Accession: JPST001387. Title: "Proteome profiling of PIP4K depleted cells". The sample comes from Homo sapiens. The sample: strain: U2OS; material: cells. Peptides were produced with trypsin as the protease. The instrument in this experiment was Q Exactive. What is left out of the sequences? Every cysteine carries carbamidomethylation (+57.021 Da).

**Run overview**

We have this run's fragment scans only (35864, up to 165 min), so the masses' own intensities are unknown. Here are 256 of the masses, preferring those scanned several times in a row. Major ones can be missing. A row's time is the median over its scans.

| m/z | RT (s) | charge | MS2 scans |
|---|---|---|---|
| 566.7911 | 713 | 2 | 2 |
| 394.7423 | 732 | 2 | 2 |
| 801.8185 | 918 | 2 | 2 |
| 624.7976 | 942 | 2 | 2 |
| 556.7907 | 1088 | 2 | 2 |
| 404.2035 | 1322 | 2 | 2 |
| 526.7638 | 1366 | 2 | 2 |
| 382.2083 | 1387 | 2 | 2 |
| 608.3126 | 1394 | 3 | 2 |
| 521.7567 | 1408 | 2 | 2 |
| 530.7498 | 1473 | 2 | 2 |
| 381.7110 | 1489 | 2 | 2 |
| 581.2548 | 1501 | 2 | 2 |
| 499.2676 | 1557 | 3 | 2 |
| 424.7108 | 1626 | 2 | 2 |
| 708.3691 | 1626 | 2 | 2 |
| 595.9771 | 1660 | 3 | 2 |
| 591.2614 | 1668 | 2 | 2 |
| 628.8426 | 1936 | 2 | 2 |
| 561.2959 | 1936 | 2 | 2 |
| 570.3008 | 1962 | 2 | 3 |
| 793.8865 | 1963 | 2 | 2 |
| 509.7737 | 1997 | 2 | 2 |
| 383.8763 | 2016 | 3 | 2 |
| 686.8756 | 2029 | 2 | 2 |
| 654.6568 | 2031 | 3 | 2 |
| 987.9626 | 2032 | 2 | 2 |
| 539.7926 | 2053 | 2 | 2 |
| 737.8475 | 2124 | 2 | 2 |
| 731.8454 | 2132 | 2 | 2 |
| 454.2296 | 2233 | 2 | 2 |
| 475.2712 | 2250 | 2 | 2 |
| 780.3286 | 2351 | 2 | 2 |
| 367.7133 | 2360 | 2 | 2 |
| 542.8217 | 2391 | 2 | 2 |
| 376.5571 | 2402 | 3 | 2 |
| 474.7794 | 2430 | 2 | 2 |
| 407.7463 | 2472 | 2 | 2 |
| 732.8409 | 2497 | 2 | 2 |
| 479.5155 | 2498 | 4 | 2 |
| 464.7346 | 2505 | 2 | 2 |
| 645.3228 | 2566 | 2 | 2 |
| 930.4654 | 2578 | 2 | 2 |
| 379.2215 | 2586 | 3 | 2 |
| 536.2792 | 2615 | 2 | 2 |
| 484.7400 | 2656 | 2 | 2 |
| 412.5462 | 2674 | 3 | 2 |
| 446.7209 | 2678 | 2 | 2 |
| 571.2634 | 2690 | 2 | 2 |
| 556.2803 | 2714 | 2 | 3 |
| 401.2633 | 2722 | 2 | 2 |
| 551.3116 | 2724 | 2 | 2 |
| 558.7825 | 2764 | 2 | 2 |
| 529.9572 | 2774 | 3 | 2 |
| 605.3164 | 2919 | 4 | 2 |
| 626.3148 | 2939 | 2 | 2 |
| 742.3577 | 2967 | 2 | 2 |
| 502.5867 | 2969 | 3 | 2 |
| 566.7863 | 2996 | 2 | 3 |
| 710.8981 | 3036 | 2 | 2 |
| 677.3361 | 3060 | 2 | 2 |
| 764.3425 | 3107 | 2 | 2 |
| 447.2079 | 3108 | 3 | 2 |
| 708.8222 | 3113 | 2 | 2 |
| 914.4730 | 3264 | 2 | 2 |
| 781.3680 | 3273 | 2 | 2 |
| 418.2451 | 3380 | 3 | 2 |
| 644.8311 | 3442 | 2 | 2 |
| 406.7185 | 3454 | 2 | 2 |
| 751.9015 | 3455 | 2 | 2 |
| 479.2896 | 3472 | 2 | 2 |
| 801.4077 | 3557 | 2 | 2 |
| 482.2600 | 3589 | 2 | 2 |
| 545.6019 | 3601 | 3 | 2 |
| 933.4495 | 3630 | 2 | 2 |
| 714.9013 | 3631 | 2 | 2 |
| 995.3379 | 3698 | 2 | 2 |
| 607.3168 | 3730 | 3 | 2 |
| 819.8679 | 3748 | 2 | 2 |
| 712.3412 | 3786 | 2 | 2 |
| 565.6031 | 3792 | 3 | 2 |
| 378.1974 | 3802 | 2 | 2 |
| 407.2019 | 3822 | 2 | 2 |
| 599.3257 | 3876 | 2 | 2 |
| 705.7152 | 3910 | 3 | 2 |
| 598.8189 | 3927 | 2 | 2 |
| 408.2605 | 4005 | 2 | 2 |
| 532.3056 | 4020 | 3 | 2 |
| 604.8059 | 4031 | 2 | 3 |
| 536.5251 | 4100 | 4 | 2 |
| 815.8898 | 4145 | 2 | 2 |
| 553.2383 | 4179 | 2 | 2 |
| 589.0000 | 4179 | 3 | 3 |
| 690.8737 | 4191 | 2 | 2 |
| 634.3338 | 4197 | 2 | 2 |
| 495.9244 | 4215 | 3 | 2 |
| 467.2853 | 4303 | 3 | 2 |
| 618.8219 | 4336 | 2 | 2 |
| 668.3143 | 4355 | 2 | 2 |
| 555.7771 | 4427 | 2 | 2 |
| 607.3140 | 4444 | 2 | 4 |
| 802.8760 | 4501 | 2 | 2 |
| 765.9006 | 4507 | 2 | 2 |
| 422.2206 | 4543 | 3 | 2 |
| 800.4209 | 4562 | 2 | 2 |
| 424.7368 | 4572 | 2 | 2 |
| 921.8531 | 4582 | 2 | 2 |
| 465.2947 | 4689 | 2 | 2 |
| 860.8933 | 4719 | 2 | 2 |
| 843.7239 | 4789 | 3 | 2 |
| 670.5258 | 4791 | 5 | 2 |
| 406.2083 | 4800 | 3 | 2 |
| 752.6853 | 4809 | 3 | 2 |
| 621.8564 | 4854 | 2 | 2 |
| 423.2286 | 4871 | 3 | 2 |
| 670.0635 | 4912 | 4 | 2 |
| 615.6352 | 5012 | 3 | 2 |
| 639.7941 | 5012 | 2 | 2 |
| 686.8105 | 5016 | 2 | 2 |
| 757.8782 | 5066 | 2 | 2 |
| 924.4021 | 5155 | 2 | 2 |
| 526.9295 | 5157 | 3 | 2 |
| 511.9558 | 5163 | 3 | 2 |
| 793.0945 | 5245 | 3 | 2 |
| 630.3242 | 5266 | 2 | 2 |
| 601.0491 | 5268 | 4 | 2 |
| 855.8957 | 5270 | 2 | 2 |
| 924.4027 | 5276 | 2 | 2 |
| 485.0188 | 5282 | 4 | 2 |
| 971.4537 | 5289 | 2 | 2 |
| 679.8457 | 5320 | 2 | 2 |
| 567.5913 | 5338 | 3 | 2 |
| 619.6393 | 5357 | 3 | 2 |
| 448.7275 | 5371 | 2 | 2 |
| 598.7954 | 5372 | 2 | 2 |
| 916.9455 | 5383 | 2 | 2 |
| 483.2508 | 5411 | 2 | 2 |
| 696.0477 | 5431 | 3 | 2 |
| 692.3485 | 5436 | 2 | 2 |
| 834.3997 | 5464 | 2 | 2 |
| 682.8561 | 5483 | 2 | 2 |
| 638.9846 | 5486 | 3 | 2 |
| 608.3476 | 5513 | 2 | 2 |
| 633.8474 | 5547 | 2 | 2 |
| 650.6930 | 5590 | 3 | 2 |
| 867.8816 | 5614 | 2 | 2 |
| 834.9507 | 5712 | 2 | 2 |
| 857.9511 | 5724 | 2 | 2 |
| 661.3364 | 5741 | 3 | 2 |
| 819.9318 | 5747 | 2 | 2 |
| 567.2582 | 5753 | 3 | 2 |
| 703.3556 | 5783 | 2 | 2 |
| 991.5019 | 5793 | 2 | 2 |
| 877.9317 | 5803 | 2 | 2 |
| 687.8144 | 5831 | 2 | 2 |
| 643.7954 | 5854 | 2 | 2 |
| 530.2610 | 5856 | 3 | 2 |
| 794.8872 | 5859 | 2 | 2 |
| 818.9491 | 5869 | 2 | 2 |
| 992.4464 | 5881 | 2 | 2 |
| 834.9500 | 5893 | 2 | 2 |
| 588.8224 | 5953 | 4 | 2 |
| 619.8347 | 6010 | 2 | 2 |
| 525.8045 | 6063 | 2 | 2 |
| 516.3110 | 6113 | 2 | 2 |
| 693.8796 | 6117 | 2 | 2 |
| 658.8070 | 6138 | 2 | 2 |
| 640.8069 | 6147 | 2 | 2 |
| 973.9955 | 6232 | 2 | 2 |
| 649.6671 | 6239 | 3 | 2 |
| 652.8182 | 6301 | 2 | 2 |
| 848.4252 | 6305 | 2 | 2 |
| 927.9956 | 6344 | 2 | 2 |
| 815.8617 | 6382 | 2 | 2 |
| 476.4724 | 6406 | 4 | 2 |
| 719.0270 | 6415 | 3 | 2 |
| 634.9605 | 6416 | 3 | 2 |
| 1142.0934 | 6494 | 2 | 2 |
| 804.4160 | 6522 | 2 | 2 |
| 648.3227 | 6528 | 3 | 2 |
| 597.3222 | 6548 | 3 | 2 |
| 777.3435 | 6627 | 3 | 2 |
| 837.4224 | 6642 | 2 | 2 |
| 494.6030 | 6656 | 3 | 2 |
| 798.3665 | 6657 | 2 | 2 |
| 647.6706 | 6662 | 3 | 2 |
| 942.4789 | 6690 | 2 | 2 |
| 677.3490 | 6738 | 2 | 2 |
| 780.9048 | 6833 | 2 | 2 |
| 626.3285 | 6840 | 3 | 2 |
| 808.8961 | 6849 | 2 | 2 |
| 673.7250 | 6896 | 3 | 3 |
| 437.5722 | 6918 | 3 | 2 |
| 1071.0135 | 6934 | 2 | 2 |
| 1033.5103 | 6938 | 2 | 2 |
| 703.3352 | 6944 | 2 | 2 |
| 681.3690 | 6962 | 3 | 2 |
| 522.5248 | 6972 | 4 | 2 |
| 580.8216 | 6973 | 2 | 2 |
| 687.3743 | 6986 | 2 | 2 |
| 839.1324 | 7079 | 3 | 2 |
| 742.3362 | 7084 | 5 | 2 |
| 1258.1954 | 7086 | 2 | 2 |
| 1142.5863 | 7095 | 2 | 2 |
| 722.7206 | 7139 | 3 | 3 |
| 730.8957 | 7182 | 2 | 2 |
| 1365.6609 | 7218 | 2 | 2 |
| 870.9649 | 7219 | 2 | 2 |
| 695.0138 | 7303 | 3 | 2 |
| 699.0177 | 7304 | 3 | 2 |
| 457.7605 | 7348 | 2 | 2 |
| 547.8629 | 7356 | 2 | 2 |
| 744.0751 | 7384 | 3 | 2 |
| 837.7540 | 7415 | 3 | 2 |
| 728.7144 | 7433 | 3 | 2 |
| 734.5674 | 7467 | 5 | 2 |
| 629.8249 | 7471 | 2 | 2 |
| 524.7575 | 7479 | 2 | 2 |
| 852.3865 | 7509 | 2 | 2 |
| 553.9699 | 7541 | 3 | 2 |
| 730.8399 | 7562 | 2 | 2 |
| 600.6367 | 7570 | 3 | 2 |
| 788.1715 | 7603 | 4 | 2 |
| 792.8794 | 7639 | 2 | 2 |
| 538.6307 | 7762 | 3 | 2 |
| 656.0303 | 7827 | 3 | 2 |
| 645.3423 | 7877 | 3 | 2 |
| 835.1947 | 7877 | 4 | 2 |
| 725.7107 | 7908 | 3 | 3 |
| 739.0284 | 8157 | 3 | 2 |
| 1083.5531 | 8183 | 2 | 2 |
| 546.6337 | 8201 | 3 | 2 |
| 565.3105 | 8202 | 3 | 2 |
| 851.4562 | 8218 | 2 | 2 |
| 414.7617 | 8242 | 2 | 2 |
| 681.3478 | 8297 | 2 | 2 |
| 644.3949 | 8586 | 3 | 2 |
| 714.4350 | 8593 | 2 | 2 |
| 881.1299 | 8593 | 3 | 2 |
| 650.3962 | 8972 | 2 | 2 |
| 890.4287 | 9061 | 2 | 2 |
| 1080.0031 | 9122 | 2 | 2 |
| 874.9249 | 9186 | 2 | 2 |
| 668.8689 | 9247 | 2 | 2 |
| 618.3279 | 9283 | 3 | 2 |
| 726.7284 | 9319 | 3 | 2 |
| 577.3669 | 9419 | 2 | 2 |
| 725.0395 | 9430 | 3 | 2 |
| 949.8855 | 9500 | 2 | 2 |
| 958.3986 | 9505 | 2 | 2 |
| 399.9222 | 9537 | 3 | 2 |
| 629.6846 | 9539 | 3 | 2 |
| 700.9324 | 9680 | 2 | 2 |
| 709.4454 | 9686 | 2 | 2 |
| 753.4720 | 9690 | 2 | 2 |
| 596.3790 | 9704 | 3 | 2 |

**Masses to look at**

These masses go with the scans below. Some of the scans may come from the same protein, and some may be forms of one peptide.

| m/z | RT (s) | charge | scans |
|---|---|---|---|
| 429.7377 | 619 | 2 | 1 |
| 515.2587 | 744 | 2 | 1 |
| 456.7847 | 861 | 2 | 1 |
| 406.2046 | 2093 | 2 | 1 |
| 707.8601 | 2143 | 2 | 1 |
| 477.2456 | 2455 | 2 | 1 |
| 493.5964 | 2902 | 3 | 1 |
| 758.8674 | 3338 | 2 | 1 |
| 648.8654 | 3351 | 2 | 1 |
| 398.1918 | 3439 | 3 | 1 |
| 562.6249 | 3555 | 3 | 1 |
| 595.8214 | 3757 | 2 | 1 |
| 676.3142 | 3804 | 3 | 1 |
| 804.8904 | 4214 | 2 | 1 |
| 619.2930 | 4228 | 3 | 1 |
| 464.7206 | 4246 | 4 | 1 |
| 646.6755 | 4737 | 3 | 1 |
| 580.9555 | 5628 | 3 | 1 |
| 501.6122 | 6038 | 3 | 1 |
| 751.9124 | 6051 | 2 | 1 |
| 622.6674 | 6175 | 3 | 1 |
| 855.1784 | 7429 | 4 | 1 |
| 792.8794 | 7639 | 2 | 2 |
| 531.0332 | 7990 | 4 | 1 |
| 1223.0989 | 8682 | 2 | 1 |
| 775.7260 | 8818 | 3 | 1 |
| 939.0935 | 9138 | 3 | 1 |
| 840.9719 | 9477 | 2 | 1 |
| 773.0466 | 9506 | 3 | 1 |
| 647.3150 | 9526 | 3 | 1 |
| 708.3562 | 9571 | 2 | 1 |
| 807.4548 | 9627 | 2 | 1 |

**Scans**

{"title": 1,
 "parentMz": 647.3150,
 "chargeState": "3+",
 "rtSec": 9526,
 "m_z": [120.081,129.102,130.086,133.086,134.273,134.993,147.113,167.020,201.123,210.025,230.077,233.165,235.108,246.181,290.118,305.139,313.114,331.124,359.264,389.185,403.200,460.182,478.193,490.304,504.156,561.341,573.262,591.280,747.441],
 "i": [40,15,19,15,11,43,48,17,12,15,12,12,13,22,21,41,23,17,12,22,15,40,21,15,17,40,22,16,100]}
ID: DGGTFISDADDVVSAMIVK
Reliability: secure
Competing matches: n/a
Explained peaks: 120.08 (F immonium) | 129.10 (y1-H2O) | 130.09 (y1-NH3) | 147.11 (y1) | 201.12 (int IS) | 230.08 (b3) | 246.18 (y2) | 290.12 (int SAM) | 313.11 (b4-H2O) | 331.12 (b4) | 359.26 (y3) | 389.19 (int VSAM) | 403.20 (int SAMI) | 460.18 (b5-H2O) | 478.19 (b5) | 490.30 (y4) | 561.34 (y5) | 573.26 (b6-H2O) | 591.28 (b6) | 747.44 (y7)

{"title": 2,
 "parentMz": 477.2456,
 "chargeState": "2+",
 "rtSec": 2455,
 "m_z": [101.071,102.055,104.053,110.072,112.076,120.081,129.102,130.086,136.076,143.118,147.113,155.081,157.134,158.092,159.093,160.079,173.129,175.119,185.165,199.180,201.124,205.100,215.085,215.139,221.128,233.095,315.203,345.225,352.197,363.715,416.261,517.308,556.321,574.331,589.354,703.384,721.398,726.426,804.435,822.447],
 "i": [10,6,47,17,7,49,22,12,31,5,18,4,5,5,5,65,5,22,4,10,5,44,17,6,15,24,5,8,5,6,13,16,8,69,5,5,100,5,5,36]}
ID: MTFGTAGLR
Reliability: secure
Competing matches: n/a
Explained peaks: 104.05 (M immonium) | 120.08 (F immonium) | 158.09 (y1-NH3) | 175.12 (y1) | 205.10 (a2) | 215.09 (b2-H2O) | 233.10 (b2) | 345.23 (y3) | 352.20 (y7-H2O²⁺) | 416.26 (y4) | 517.31 (y5) | 556.32 (y6-H2O) | 574.33 (y6) | 703.38 (y7-H2O) | 721.40 (y7) | 804.44 (y8-H2O) | 822.45 (y8)

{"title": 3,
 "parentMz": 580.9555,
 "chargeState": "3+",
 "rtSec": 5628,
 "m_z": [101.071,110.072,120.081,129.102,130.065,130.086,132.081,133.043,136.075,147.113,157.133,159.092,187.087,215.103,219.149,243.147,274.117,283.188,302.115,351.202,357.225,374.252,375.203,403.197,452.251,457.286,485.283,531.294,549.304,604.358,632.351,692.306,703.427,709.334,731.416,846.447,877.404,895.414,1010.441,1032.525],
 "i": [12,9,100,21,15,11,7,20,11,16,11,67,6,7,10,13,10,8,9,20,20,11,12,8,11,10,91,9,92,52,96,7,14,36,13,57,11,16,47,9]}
ID: RSIQFVDWCPTGFK
Reliability: secure
Competing matches: n/a
Explained peaks: 101.07 (Q immonium) | 120.08 (F immonium) | 129.10 (y1-H2O) | 130.09 (y1-NH3) | 133.04 (C(cam) immonium) | 147.11 (y1) | 159.09 (W immonium) | 215.10 (int VD) | 243.15 (b4²⁺) | 274.12 (int DW-CO) | 302.12 (int DW) | 351.20 (y3) | 357.23 (b3) | 375.20 (int QFV) | 403.20 (int PTGF) | 452.25 (y4) | 457.29 (a4) | 485.28 (b4) | 531.29 (y5-H2O) | 549.30 (y5) | 604.36 (a5) | 632.35 (b5) | 692.31 (y6-NH3) | 703.43 (a6) | 709.33 (y6) | 731.42 (b6) | 846.45 (b7) | 877.40 (y7-H2O) | 895.41 (y7) | 1010.44 (y8) | 1032.53 (b8)

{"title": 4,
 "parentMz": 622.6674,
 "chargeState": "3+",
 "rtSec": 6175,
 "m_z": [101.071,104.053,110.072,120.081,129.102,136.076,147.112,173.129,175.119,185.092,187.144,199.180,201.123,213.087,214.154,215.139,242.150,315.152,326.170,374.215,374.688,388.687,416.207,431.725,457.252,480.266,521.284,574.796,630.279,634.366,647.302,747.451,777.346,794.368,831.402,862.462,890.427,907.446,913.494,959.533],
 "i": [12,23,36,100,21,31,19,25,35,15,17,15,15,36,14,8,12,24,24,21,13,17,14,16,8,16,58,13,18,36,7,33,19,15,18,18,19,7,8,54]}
ID: QIMHHFIPDLLFAQR
Reliability: secure
Competing matches: n/a
Explained peaks: 101.07 (a1) | 104.05 (M immonium) | 110.07 (H immonium) | 120.08 (F immonium) | 175.12 (y1) | 185.09 (int PD-CO) | 213.09 (int PD) | 214.15 (a2) | 242.15 (b2) | 315.15 (b5-H2O²⁺) | 326.17 (int IPD) | 374.22 (y3) | 388.69 (b6-H2O²⁺) | 480.27 (y8²⁺) | 521.28 (y4) | 630.28 (b5-NH3) | 634.37 (y5) | 647.30 (b5) | 747.45 (y6) | 777.35 (b6-NH3) | 794.37 (b6) | 862.46 (y7) | 890.43 (b7-NH3) | 907.45 (b7) | 959.53 (y8)

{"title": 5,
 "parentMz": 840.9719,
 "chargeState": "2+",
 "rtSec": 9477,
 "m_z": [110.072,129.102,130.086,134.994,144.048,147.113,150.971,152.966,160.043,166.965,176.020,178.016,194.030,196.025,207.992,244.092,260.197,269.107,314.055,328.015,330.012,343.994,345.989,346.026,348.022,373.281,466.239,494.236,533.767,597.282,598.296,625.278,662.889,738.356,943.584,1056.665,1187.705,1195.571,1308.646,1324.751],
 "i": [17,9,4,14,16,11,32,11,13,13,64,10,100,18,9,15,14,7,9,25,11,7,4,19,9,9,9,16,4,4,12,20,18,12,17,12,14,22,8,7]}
ID: DGALHMIGSLAEILLK
Reliability: secure
Competing matches: n/a
Explained peaks: 110.07 (H immonium) | 129.10 (y1-H2O) | 130.09 (y1-NH3) | 147.11 (y1) | 244.09 (b3) | 260.20 (y2) | 373.28 (y3) | 466.24 (a5) | 494.24 (b5) | 533.77 (b11²⁺) | 597.28 (a6) | 598.30 (b12²⁺) | 625.28 (b6) | 662.89 (y12²⁺) | 738.36 (b7) | 943.58 (y9) | 1056.67 (y10) | 1187.71 (y11) | 1195.57 (b12) | 1308.65 (b13) | 1324.75 (y12)

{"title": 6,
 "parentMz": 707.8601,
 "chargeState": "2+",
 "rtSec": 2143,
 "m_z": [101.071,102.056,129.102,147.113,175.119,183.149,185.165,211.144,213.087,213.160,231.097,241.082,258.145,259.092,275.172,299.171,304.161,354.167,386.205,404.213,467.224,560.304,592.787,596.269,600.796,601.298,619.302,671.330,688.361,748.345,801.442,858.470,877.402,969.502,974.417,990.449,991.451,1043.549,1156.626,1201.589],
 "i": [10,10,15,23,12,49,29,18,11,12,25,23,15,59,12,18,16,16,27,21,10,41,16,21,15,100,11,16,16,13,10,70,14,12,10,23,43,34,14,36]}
ID: EELGQGLQGVEQK
Reliability: secure
Competing matches: n/a
Explained peaks: 101.07 (Q immonium) | 102.06 (a1) | 129.10 (y1-H2O) | 147.11 (y1) | 231.10 (a2) | 241.08 (b2-H2O) | 258.15 (y2-NH3) | 259.09 (b2) | 275.17 (y2) | 299.17 (int LGQ) | 354.17 (b3-H2O) | 386.21 (y3-H2O) | 404.21 (y3) | 560.30 (y5) | 596.27 (b6-H2O) | 671.33 (y6-NH3) | 688.36 (y6) | 801.44 (y7) | 858.47 (y8) | 969.50 (y9-NH3) | 1043.55 (y10) | 1156.63 (y11)

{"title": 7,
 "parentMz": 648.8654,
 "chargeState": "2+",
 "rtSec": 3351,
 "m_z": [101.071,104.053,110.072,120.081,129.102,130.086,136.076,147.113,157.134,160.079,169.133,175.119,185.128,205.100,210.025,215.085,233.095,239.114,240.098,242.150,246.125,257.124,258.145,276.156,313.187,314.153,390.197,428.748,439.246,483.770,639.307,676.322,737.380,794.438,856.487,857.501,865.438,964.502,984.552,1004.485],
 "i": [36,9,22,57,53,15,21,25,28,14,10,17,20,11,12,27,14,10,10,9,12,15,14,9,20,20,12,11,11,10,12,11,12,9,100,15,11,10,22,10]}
ID: ALQQPLEQLTR
Reliability: probable
Competing matches: n/a
Explained peaks: 101.07 (Q immonium) | 157.13 (a2) | 175.12 (y1) | 185.13 (b2) | 313.19 (b3) | 428.75 (y7²⁺) | 483.77 (y8-H2O²⁺) | 856.49 (y7) | 984.55 (y8)

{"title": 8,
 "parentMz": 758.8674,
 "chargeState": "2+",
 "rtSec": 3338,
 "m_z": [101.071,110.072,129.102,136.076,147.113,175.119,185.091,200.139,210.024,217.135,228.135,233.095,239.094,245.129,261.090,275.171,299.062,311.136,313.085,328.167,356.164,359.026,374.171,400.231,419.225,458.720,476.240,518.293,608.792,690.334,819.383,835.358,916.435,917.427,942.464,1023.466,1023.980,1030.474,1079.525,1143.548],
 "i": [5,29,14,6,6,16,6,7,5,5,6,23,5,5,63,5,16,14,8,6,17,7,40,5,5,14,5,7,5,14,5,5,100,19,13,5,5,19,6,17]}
ID: EMILNPEGDVNSAK
Reliability: secure
Competing matches: n/a
Explained peaks: 129.10 (y1-H2O) | 147.11 (y1) | 200.14 (y2-H2O) | 217.14 (int MI-CO) | 228.14 (int LN) | 233.10 (a2) | 245.13 (int MI) | 261.09 (b2) | 356.16 (b3-H2O) | 374.17 (b3) | 419.23 (y4) | 458.72 (y9²⁺) | 518.29 (y5) | 690.33 (y7) | 819.38 (y8) | 916.44 (y9) | 1030.47 (y10) | 1143.55 (y11)

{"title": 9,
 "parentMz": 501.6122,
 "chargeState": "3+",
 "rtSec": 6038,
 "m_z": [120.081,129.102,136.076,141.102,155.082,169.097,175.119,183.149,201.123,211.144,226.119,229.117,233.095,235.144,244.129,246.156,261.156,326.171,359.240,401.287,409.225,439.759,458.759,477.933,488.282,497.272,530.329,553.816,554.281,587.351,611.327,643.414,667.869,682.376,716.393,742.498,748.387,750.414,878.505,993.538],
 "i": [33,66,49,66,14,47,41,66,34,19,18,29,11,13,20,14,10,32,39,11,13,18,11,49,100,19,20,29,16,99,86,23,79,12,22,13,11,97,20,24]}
ID: APLDLDKYVEIAR
Reliability: secure
Competing matches: n/a
Explained peaks: 136.08 (Y immonium) | 141.10 (a2) | 169.10 (b2) | 175.12 (y1) | 183.15 (int PL-CO) | 201.12 (int LD-CO) | 211.14 (int PL) | 229.12 (int LD) | 244.13 (int DK) | 246.16 (y2) | 326.17 (int PLD) | 359.24 (y3) | 439.76 (y7²⁺) | 477.93 (y12³⁺) | 488.28 (y4) | 497.27 (y8²⁺) | 553.82 (y9²⁺) | 554.28 (int PLDLD) | 587.35 (y5) | 611.33 (y10²⁺) | 667.87 (y11²⁺) | 682.38 (int PLDLDK) | 716.39 (y12²⁺) | 750.41 (y6) | 878.51 (y7) | 993.54 (y8)

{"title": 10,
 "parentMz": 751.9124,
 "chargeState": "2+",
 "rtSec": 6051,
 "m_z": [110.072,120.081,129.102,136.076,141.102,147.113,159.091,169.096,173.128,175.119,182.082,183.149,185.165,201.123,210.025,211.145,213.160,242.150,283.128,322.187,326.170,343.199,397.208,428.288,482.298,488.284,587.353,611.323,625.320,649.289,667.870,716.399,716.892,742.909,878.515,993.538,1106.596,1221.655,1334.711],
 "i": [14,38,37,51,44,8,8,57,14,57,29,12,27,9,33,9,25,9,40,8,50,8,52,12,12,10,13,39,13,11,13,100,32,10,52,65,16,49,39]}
Same neutral mass as scan 9, at another charge and at about the same time. Recurring here: that scan's y1, y4, y5, y7, y8, y10²⁺, y11²⁺ and y12²⁺.
ID: APLDLDKYVEIAR
Reliability: secure
Competing matches: n/a
Explained peaks: 136.08 (Y immonium) | 141.10 (a2) | 169.10 (b2) | 175.12 (y1) | 183.15 (int PL-CO) | 211.15 (int PL) | 326.17 (int PLD) | 397.21 (b4) | 488.28 (y4) | 587.35 (y5) | 611.32 (y10²⁺) | 625.32 (b6) | 667.87 (y11²⁺) | 716.40 (y12²⁺) | 742.91 (precursor-H2O²⁺) | 878.52 (y7) | 993.54 (y8) | 1221.66 (y10)

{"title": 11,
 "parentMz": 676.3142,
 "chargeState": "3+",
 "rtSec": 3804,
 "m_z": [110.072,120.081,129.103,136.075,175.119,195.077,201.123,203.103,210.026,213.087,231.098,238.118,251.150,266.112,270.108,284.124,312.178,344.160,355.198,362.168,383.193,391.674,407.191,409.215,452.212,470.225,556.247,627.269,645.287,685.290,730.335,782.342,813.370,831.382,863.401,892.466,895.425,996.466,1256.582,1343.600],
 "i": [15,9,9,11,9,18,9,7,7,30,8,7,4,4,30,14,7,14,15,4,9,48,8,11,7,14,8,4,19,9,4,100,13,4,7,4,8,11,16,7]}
ID: ETAPGDISPYTIPEEDRH
Reliability: secure
Competing matches: n/a
Explained peaks: 110.07 (H immonium) | 136.08 (Y immonium) | 201.12 (int IS) | 203.10 (a2) | 213.09 (b2-H2O) | 231.10 (b2) | 270.11 (int PGD) | 284.12 (b3-H2O) | 312.18 (y2) | 344.16 (int PYT-H2O) | 362.17 (int PYT) | 383.19 (int PGDI) | 391.67 (y6²⁺) | 470.23 (int PGDIS) | 556.25 (y4) | 627.27 (int PEEDR) | 685.29 (y5) | 782.34 (y6) | 863.40 (y15²⁺) | 895.43 (y7) | 996.47 (y8) | 1256.58 (y10) | 1343.60 (y11)

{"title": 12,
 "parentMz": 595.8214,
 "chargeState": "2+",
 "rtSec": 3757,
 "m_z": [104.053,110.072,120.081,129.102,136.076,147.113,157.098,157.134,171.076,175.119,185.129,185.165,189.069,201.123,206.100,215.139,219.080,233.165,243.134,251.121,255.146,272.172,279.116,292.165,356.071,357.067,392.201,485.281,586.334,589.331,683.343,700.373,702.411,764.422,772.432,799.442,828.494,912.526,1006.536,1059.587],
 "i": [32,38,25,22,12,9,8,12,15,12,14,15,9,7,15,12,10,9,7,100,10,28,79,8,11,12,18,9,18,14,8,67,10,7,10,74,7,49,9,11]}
ID: MFIVNTNVPR
Reliability: secure
Competing matches: n/a
Explained peaks: 104.05 (M immonium) | 120.08 (F immonium) | 175.12 (y1) | 251.12 (a2) | 255.15 (y2-NH3) | 272.17 (y2) | 279.12 (b2) | 392.20 (b3) | 485.28 (y4) | 586.33 (y5) | 683.34 (y6-NH3) | 700.37 (y6) | 799.44 (y7) | 912.53 (y8) | 1059.59 (y9)

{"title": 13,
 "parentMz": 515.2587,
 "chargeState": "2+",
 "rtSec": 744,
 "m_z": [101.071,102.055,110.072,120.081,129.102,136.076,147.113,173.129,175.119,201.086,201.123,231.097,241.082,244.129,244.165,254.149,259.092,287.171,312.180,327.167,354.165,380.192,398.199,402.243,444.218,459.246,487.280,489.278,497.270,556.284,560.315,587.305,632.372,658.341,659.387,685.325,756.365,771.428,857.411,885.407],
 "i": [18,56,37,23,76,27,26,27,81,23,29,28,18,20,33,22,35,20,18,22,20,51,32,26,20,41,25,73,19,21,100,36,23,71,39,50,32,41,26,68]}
ID: EELAQFHR
Reliability: secure
Competing matches: n/a
Explained peaks: 101.07 (Q immonium) | 102.06 (a1) | 110.07 (H immonium) | 120.08 (F immonium) | 175.12 (y1) | 231.10 (a2) | 241.08 (b2-H2O) | 259.09 (b2) | 312.18 (y2) | 354.17 (b3-H2O) | 459.25 (y3) | 587.31 (y4) | 658.34 (y5) | 771.43 (y6)

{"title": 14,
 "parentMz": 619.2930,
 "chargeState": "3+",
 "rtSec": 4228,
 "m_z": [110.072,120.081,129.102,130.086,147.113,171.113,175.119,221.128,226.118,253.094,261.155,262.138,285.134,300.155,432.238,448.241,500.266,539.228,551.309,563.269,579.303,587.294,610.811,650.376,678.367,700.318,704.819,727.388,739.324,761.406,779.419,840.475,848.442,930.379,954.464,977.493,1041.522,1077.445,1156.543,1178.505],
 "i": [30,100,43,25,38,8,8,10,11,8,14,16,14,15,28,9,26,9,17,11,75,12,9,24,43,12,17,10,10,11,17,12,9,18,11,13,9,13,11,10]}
ID: RGFAFVTFDDHDSVDK
Reliability: secure
Competing matches: n/a
Explained peaks: 110.07 (H immonium) | 120.08 (F immonium) | 129.10 (y1-H2O) | 130.09 (y1-NH3) | 147.11 (y1) | 253.09 (int DH) | 262.14 (y2) | 432.24 (b4) | 448.24 (y4) | 539.23 (y9²⁺) | 551.31 (a5) | 563.27 (y5) | 579.30 (b5) | 650.38 (a6) | 678.37 (b6) | 700.32 (y6) | 704.82 (b12²⁺) | 739.32 (b13-H2O²⁺) | 761.41 (b7-H2O) | 779.42 (b7) | 930.38 (y8) | 1041.52 (b9) | 1077.45 (y9) | 1156.54 (b10) | 1178.51 (y10)

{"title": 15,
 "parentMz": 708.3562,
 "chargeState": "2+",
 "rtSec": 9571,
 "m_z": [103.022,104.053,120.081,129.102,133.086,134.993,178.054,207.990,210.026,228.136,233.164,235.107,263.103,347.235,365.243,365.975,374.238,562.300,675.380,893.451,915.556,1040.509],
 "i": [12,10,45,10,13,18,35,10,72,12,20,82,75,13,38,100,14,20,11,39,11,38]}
ID: DFIFSMLGMVQK
Reliability: secure
Competing matches: n/a
Explained peaks: 104.05 (M immonium) | 120.08 (F immonium) | 129.10 (y1-H2O) | 235.11 (a2) | 263.10 (b2) | 374.24 (y3) | 562.30 (y5) | 675.38 (y6) | 893.45 (y8) | 1040.51 (y9)

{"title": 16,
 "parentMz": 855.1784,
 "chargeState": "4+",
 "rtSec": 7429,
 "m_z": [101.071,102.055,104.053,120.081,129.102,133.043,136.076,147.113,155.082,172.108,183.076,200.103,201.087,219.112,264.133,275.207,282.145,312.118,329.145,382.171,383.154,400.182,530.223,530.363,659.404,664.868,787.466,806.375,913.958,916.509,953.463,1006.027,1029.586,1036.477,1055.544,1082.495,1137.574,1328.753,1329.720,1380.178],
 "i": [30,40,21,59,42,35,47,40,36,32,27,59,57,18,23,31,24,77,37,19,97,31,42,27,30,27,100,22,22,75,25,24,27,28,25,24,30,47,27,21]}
ID: QAEAFLNNQEYVLAHTEMPTTLEGAEAAIKK
Reliability: probable
Competing matches: n/a
Explained peaks: 101.07 (a1) | 102.06 (E immonium) | 104.05 (M immonium) | 120.08 (F immonium) | 129.10 (y1-H2O) | 136.08 (Y immonium) | 147.11 (y1) | 172.11 (a2) | 183.08 (b2-NH3) | 200.10 (b2) | 201.09 (int AE) | 219.11 (int AF) | 275.21 (y2) | 312.12 (b3-NH3) | 329.15 (b3) | 382.17 (b4-H2O) | 383.15 (b4-NH3) | 400.18 (b4) | 530.22 (b5-NH3) | 530.36 (y5) | 659.40 (y6) | 664.87 (y13²⁺) | 787.47 (y8) | 913.96 (y17²⁺) | 916.51 (y9) | 1006.03 (y19²⁺) | 1029.59 (y10) | 1036.48 (b18-H2O²⁺) | 1055.54 (y20²⁺) | 1328.75 (y13) | 1380.18 (b25²⁺)

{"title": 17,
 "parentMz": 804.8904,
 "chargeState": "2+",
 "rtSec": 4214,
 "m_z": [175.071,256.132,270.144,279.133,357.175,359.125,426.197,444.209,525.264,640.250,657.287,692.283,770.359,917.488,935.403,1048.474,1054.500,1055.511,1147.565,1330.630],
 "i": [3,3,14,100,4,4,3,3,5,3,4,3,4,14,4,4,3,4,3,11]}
ID: SSISSVLKDPDSNPY
Reliability: probable
Competing matches: n/a
Explained peaks: 175.07 (b2) | 270.14 (b3-H2O) | 279.13 (y2) | 357.18 (b4-H2O) | 444.21 (b5-H2O) | 692.28 (y6) | 917.49 (b9) | 935.40 (y8) | 1048.47 (y9) | 1147.57 (y10) | 1330.63 (b13)

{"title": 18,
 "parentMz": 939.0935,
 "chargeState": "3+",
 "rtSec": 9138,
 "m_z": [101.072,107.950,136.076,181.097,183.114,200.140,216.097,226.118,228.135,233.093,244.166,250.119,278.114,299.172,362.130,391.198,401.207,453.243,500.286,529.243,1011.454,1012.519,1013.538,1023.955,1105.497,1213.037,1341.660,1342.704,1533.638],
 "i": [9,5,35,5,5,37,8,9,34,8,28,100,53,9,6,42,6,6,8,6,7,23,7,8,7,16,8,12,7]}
ID: NYISQYSEIAIQ(deam)MMMHMQDQQPK
Reliability: favoured
Competing matches: NYISQYSEIAIQMMMHMQ(deam)DQQPK [outside chance]
Explained peaks under the best match: 101.07 (Q immonium) | 136.08 (Y immonium) | 216.10 (int SQ) | 226.12 (int QP) | 244.17 (y2) | 250.12 (a2) | 278.11 (b2) | 391.20 (b3) | 401.21 (int SEIA) | 500.29 (y4) | 1011.45 (y8) | 1023.96 (y17²⁺) | 1105.50 (y18²⁺) | 1213.04 (y20²⁺) | 1533.64 (y12)

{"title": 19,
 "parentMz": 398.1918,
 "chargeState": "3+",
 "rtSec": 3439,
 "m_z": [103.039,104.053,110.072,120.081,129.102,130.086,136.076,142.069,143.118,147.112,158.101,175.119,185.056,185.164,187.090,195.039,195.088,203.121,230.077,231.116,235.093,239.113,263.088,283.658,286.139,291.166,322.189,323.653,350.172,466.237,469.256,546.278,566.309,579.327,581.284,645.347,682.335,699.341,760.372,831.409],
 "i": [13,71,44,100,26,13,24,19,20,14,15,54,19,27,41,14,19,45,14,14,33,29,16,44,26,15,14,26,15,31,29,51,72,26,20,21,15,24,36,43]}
ID: MMVADVFSHR
Reliability: secure
Competing matches: n/a
Explained peaks: 104.05 (M immonium) | 110.07 (H immonium) | 120.08 (F immonium) | 175.12 (y1) | 235.09 (a2) | 263.09 (b2) | 286.14 (int VAD) | 546.28 (y4) | 645.35 (y5) | 760.37 (y6) | 831.41 (y7)

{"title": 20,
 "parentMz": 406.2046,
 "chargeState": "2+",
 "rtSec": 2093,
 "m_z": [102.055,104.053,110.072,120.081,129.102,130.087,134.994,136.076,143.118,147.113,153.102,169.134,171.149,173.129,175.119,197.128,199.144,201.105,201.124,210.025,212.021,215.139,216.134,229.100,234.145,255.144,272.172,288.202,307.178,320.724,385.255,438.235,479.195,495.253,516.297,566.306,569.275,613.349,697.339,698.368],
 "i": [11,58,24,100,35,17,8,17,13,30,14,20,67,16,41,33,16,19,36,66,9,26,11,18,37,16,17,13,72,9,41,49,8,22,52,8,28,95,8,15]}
ID: ELMGFSK
Reliability: secure
Competing matches: n/a
Explained peaks: 102.06 (a1) | 104.05 (M immonium) | 120.08 (F immonium) | 129.10 (y1-H2O) | 130.09 (y1-NH3) | 147.11 (y1) | 215.14 (a2) | 216.13 (y2-H2O) | 234.15 (y2) | 438.24 (y4) | 569.28 (y5)

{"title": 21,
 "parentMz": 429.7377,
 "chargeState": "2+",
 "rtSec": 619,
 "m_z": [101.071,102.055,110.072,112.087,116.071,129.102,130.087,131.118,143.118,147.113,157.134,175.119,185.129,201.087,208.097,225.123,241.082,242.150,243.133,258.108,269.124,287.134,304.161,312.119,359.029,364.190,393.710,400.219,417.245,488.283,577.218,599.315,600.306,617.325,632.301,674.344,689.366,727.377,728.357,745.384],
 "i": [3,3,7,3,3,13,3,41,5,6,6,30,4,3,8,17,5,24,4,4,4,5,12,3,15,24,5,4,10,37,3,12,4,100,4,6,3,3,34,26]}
ID: LQEALER
Reliability: probable
Competing matches: n/a
Explained peaks: 101.07 (Q immonium) | 102.06 (E immonium) | 112.09 (R-NH3 immonium) | 157.13 (int AL-CO) | 175.12 (y1) | 185.13 (int AL) | 201.09 (int EA) | 225.12 (b2-NH3) | 242.15 (b2) | 243.13 (int LE) | 258.11 (int QE) | 287.13 (y2-NH3) | 304.16 (y2) | 364.19 (y6-H2O²⁺) | 400.22 (y3-NH3) | 417.25 (y3) | 488.28 (y4) | 599.32 (y5-H2O) | 617.33 (y5) | 727.38 (y6-H2O) | 728.36 (y6-NH3) | 745.38 (y6)

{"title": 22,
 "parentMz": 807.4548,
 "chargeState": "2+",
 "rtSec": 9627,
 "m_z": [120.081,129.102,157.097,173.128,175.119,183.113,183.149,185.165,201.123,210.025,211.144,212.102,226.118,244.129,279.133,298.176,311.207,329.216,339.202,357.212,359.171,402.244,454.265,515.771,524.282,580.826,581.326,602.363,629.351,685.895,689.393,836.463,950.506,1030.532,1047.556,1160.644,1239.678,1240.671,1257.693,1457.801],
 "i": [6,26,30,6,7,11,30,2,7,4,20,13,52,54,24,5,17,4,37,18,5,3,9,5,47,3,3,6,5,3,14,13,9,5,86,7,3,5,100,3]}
ID: VGSLPLEKGSPVTTTK
Reliability: probable
Competing matches: n/a
Explained peaks: 129.10 (a2) | 157.10 (b2) | 173.13 (int SL-CO) | 183.11 (int SL-H2O) | 183.15 (int LP-CO) | 201.12 (int SL) | 211.14 (int LP) | 226.12 (b3-H2O) | 244.13 (b3) | 298.18 (int SLP) | 329.22 (a4) | 339.20 (b4-H2O) | 357.21 (b4) | 454.27 (b5) | 515.77 (y10-NH3²⁺) | 524.28 (y10²⁺) | 580.83 (y11²⁺) | 581.33 (y11²⁺ iso1) | 629.35 (y12²⁺) | 685.90 (y13²⁺) | 950.51 (b10-H2O) | 1030.53 (y10-NH3) | 1047.56 (y10) | 1160.64 (y11) | 1239.68 (y12-H2O) | 1240.67 (y12-NH3) | 1257.69 (y12) | 1457.80 (y14)

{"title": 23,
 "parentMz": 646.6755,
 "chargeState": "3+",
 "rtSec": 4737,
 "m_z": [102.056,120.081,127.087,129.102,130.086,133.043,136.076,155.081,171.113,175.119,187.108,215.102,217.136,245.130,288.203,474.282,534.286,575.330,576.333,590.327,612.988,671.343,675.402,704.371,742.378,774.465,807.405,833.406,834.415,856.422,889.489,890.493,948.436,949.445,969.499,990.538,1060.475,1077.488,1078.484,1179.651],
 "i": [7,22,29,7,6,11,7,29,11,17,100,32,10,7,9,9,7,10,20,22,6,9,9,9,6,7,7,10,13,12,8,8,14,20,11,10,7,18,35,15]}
ID: TPCSSLLPLLNAHAATSGK
Reliability: probable
Competing matches: n/a
Explained peaks: 129.10 (y1-H2O) | 130.09 (y1-NH3) | 133.04 (C(cam) immonium) | 171.11 (a2) | 187.11 (y2-NH3) | 534.29 (y6) | 590.33 (y12²⁺) | 612.99 (y18³⁺) | 671.34 (y7) | 742.38 (y8) | 856.42 (b8) | 969.50 (b9) | 1179.65 (y12)
Likely also present: DVEDEETWIR/2 at m/z 646.29, with 175.12 (y1) | 215.10 (b2) | 288.20 (y2) | 474.28 (y3) | 575.33 (y4) | 704.37 (y5) | 833.41 (y6) | 948.44 (y7)

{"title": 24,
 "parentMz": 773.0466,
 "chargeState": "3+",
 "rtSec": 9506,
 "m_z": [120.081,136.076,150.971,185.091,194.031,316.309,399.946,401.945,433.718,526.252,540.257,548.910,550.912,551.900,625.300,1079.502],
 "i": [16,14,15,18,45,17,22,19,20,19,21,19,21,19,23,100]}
ID: (ac)-AAPEAEVLSSAAVPDLEWYEK
Reliability: uncertain
Competing matches: n/a
Explained peaks: 136.08 (Y immonium) | 185.09 (b2) | 526.25 (int PEAEV) | 540.26 (y8²⁺) | 625.30 (y4) | 1079.50 (y8)

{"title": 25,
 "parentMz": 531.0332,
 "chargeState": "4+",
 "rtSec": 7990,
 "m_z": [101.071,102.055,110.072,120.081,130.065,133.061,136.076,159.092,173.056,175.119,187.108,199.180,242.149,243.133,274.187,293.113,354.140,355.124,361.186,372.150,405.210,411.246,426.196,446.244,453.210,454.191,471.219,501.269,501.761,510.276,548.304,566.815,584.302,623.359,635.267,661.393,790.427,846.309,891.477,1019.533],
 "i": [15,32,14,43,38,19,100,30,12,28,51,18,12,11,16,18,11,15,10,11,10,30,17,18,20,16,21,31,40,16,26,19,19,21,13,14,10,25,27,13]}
ID: QQDVIYELIQTELHHVR
Reliability: secure
Competing matches: n/a
Explained peaks: 101.07 (a1) | 102.06 (E immonium) | 110.07 (H immonium) | 136.08 (Y immonium) | 175.12 (y1) | 242.15 (int IQ) | 243.13 (int EL) | 274.19 (y2) | 293.11 (int YE) | 354.14 (b3-H2O) | 355.12 (b3-NH3) | 372.15 (b3) | 411.25 (y3) | 446.24 (y7²⁺) | 453.21 (b4-H2O) | 454.19 (b4-NH3) | 471.22 (b4) | 501.27 (y8-H2O²⁺) | 501.76 (y8-NH3²⁺) | 510.28 (y8²⁺) | 548.30 (y4) | 566.82 (y9²⁺) | 584.30 (b5) | 623.36 (y10²⁺) | 661.39 (y5) | 790.43 (y6) | 891.48 (y7) | 1019.53 (y8)

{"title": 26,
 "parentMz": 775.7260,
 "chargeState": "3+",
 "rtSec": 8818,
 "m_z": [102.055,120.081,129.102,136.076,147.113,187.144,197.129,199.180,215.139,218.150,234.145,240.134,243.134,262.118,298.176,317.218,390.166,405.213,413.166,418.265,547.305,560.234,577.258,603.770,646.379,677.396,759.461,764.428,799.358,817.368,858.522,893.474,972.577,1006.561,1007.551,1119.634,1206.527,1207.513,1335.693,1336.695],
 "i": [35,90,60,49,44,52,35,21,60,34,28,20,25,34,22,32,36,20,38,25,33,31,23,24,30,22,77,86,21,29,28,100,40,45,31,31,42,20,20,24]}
ID: EKFPEADPYEIIESFNVVAK
Reliability: secure
Competing matches: n/a
Explained peaks: 102.06 (a1) | 120.08 (F immonium) | 129.10 (y1-H2O) | 136.08 (Y immonium) | 147.11 (y1) | 215.14 (int EI-CO) | 218.15 (y2) | 240.13 (b2-H2O) | 243.13 (int EI) | 262.12 (int FN) | 317.22 (y3) | 390.17 (int PYE) | 405.21 (b3) | 413.17 (int PEAD) | 603.77 (b10²⁺) | 677.40 (y6) | 764.43 (y7) | 799.36 (b7-H2O) | 817.37 (b7) | 893.47 (y8) | 1006.56 (y9) | 1119.63 (y10) | 1206.53 (b10)

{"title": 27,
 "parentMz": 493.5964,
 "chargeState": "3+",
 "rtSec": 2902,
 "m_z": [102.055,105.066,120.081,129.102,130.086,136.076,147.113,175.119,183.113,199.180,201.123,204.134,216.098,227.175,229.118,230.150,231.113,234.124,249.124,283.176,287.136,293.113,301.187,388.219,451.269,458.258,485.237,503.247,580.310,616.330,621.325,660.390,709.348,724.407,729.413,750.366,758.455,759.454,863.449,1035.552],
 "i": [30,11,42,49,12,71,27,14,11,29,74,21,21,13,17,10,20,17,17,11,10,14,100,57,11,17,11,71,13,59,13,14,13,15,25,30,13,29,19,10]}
ID: TKEVYELLDSPGK
Reliability: secure
Competing matches: n/a
Explained peaks: 102.06 (E immonium) | 129.10 (y1-H2O) | 130.09 (y1-NH3) | 136.08 (Y immonium) | 147.11 (y1) | 199.18 (int LL-CO) | 201.12 (int EV-CO) | 204.13 (y2) | 227.18 (int LL) | 229.12 (int EV) | 230.15 (b2) | 283.18 (y3-H2O) | 293.11 (int YE) | 301.19 (y3) | 388.22 (y4) | 458.26 (b4) | 485.24 (y5-H2O) | 503.25 (y5) | 616.33 (y6) | 621.33 (b5) | 729.41 (y7) | 750.37 (b6) | 863.45 (b7)

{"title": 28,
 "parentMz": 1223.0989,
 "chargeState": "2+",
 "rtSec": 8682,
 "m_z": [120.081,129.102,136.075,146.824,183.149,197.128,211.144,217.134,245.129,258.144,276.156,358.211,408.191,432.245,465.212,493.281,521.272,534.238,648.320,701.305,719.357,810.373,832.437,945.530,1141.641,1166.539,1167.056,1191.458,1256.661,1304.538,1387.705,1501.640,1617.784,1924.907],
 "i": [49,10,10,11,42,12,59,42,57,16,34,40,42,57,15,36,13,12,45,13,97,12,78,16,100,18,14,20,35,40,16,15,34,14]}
ID: IPFYGSYTEMDPVIIASEGVEK
Reliability: secure
Competing matches: n/a
Explained peaks: 120.08 (F immonium) | 129.10 (y1-H2O) | 136.08 (Y immonium) | 183.15 (a2) | 197.13 (int PV) | 211.14 (b2) | 217.13 (int PF-CO) | 245.13 (int PF) | 258.14 (y2-H2O) | 276.16 (y2) | 358.21 (b3) | 408.19 (int PFY) | 432.25 (y4) | 465.21 (int PFYG) | 493.28 (a4) | 521.27 (b4) | 648.32 (y6) | 719.36 (y7) | 810.37 (b7-H2O) | 832.44 (y8) | 945.53 (y9) | 1141.64 (y11) | 1166.54 (y21²⁺) | 1256.66 (y12) | 1304.54 (b11) | 1387.71 (y13) | 1617.78 (y15) | 1924.91 (y18)

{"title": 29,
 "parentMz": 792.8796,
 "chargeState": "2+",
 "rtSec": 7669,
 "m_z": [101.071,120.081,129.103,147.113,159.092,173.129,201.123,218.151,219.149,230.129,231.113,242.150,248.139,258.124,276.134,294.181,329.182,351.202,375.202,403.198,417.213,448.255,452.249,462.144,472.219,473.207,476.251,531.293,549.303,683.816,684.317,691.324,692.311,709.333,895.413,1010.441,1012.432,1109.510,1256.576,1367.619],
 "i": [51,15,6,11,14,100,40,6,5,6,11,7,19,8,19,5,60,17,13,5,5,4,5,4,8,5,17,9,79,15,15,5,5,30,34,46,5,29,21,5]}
Relative to scan 3, the neutral mass is about 156.10 Da lighter. Recurring here: that scan's y1, y3, y4, y5, y6, y7 and y8. Moved by the same mass: that scan's b3 to 201.12 (b2 here), b4 to 329.18 (b3 here), b5 to 476.25 (b4 here).
ID: SIQFVDWCPTGFK
Reliability: secure
Competing matches: n/a
Explained peaks: 101.07 (Q immonium) | 120.08 (F immonium) | 129.10 (y1-H2O) | 147.11 (y1) | 159.09 (W immonium) | 173.13 (a2) | 201.12 (b2) | 242.15 (int IQ) | 248.14 (int QF-CO) | 276.13 (int QF) | 294.18 (y2) | 329.18 (b3) | 351.20 (y3) | 375.20 (int QFV) | 403.20 (int PTGF) | 448.26 (a4) | 452.25 (y4) | 462.14 (int DWC) | 476.25 (b4) | 531.29 (y5-H2O) | 549.30 (y5) | 683.82 (y11-H2O²⁺) | 684.32 (y11-H2O²⁺ iso1) | 691.32 (y6-H2O) | 692.31 (y6-NH3) | 709.33 (y6) | 895.41 (y7) | 1010.44 (y8) | 1109.51 (y9) | 1256.58 (y10) | 1367.62 (y11-NH3)

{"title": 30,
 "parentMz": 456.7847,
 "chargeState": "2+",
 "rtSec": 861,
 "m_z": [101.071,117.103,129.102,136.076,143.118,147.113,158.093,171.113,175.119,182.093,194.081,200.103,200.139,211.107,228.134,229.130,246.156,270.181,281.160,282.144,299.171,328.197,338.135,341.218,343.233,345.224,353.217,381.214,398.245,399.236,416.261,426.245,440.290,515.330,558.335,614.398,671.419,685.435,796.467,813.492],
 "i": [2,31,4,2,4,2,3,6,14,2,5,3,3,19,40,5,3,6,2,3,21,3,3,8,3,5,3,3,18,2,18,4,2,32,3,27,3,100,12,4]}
ID: VQAVVAVAR
Reliability: secure
Competing matches: n/a
Explained peaks: 101.07 (Q immonium) | 143.12 (int AV-CO) | 158.09 (y1-NH3) | 171.11 (int AV) | 175.12 (y1) | 200.10 (int QA) | 200.14 (a2) | 211.11 (b2-NH3) | 228.13 (b2) | 229.13 (y2-NH3) | 246.16 (y2) | 270.18 (int AVV) | 281.16 (b3-H2O) | 282.14 (b3-NH3) | 299.17 (b3) | 328.20 (y3-NH3) | 341.22 (int AVVA) | 345.22 (y3) | 381.21 (b4-NH3) | 399.24 (y4-NH3) | 416.26 (y4) | 515.33 (y5) | 614.40 (y6) | 685.44 (y7) | 796.47 (y8-NH3) | 813.49 (y8)

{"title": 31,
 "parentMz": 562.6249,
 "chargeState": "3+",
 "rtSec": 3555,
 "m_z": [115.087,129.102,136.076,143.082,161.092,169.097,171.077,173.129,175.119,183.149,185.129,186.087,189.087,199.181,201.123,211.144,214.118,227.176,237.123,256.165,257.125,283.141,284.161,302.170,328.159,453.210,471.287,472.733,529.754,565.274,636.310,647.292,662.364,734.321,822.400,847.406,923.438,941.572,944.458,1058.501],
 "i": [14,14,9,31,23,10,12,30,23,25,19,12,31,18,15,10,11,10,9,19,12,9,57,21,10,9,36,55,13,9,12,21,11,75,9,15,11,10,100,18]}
ID: TSILAAANPISGHYDR
Reliability: secure
Competing matches: n/a
Explained peaks: 115.09 (int AA-CO) | 136.08 (Y immonium) | 143.08 (int AA) | 161.09 (a2) | 171.08 (b2-H2O) | 173.13 (int SI-CO) | 175.12 (y1) | 183.15 (int PI-CO) | 185.13 (int LA) | 186.09 (int AN) | 189.09 (b2) | 199.18 (int IL-CO) | 201.12 (int SI) | 211.14 (int PI) | 214.12 (int AAA) | 227.18 (int IL) | 256.17 (int LAA) | 257.13 (int AAN) | 283.14 (int ANP) | 284.16 (b3-H2O) | 302.17 (b3) | 328.16 (int AAAN) | 453.21 (y3) | 472.73 (y8²⁺) | 529.75 (y9²⁺) | 565.27 (y10²⁺) | 636.31 (y12²⁺) | 647.29 (y5) | 734.32 (y6) | 847.41 (y7) | 944.46 (y8) | 1058.50 (y9)

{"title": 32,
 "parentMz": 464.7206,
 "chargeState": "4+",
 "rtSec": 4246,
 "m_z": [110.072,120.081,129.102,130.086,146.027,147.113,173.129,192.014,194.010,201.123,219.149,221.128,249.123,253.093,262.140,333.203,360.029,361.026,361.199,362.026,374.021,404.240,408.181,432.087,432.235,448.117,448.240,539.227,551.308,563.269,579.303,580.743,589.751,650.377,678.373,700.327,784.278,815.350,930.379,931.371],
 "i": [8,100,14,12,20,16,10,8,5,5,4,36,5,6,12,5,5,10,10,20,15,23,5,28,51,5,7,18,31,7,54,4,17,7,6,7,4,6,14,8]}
The same neutral mass as scan 14, in a different charge state and at about the same time. Recurring here: scan 14's b6, y1, y2, y4, y5, y6, y8 and y9²⁺.
ID: RGFAFVTFDDHDSVDK
Reliability: secure
Competing matches: n/a
Explained peaks: 110.07 (H immonium) | 120.08 (F immonium) | 129.10 (y1-H2O) | 130.09 (y1-NH3) | 147.11 (y1) | 173.13 (int VT-CO) | 201.12 (int VT) | 221.13 (int TF-CO) | 249.12 (int TF) | 253.09 (int DH) | 262.14 (y2) | 333.20 (a3) | 361.20 (b3) | 404.24 (a4) | 408.18 (y7²⁺) | 432.24 (b4) | 448.24 (y4) | 539.23 (y9²⁺) | 551.31 (a5) | 563.27 (y5) | 579.30 (b5) | 580.74 (y10-H2O²⁺) | 589.75 (y10²⁺) | 650.38 (a6) | 678.37 (b6) | 700.33 (y6) | 815.35 (y7) | 930.38 (y8)

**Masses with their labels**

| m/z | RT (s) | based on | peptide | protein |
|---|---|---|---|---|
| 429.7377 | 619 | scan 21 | LQEALER | CALD1 (or a close relative) |
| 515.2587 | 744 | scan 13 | EELAQFHR | POR |
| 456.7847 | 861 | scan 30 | VQAVVAVAR | SPTBN1 |
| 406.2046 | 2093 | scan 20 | ELMGFSK | SMC4 |
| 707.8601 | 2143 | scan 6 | EELGQGLQGVEQK | CKAP4 |
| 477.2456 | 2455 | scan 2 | MTFGTAGLR | PGM2L1 |
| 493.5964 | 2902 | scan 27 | TKEVYELLDSPGK | PAICS |
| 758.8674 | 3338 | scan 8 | EMILNPEGDVNSAK | RBM12 |
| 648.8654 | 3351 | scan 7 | ALQQPLEQLTR | ARHGEF40 |
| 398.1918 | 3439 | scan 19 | MMVADVFSHR | USP11 |
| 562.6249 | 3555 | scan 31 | TSILAAANPISGHYDR | MCM6 |
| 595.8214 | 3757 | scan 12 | MFIVNTNVPR | MIF |
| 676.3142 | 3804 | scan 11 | ETAPGDISPYTIPEEDRH | IPO7 |
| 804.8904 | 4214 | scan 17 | SSISSVLKDPDSNPY | FXR1 (or a close relative) |
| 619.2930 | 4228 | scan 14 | RGFAFVTFDDHDSVDK | HNRNPA1 (or a close relative) |
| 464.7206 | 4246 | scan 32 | RGFAFVTFDDHDSVDK | HNRNPA1 (or a close relative) |
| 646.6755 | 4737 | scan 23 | TPCSSLLPLLNAHAATSGK | SPATS2L |
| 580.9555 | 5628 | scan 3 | RSIQFVDWCPTGFK | TUBA1B (or a close relative) |
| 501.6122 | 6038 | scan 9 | APLDLDKYVEIAR | PPP6C |
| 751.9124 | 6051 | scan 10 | APLDLDKYVEIAR | PPP6C |
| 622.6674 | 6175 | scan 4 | QIMHHFIPDLLFAQR | SIN3A |
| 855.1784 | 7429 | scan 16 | QAEAFLNNQEYVLAHTEMPTTLEGAEAAIKK | SPTBN1 |
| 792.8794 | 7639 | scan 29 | SIQFVDWCPTGFK | TUBA1B (or a close relative) |
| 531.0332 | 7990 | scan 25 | QQDVIYELIQTELHHVR | ARHGEF2 |
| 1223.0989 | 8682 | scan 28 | IPFYGSYTEMDPVIIASEGVEK | SRP54 |
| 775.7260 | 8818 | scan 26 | EKFPEADPYEIIESFNVVAK | PNPT1 |
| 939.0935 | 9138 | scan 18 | NYISQYSEIAIQ(deam)MMMHMQDQQPK (uncertain) | a variant or close relative of PSAP, if the peptide is right |
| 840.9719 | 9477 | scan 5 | DGALHMIGSLAEILLK | IPO7 |
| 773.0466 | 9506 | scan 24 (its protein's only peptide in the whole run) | (ac)-AAPEAEVLSSAAVPDLEWYEK (uncertain) | MAD2L1BP, if the peptide is right (rests on one peptide) |
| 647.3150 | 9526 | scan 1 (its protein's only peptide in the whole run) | DGGTFISDADDVVSAMIVK | IWS1 (rests on one peptide) |
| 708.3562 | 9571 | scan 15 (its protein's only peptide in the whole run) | DFIFSMLGMVQK | MB21D2 (rests on one peptide) |
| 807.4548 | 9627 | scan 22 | VGSLPLEKGSPVTTTK | GPRIN1 |

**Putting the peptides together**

- Scans 3 and 29: 2 peptides of Tubulin alpha-1B chain (TUBA1B, P68363). These scans cover residues 339-352 of its 451 residues. Each could also come from a close relative.
- Scans 5 and 11: 2 peptides of Importin-7 (IPO7, O95373). These scans cover residues 72-89 and 430-445 of its 1038 residues.
- Scans 16 and 30: 2 peptides of Spectrin beta chain, non-erythrocytic 1 (SPTBN1, Q01082). These scans cover residues 478-486 and 1180-1210 of its 2364 residues.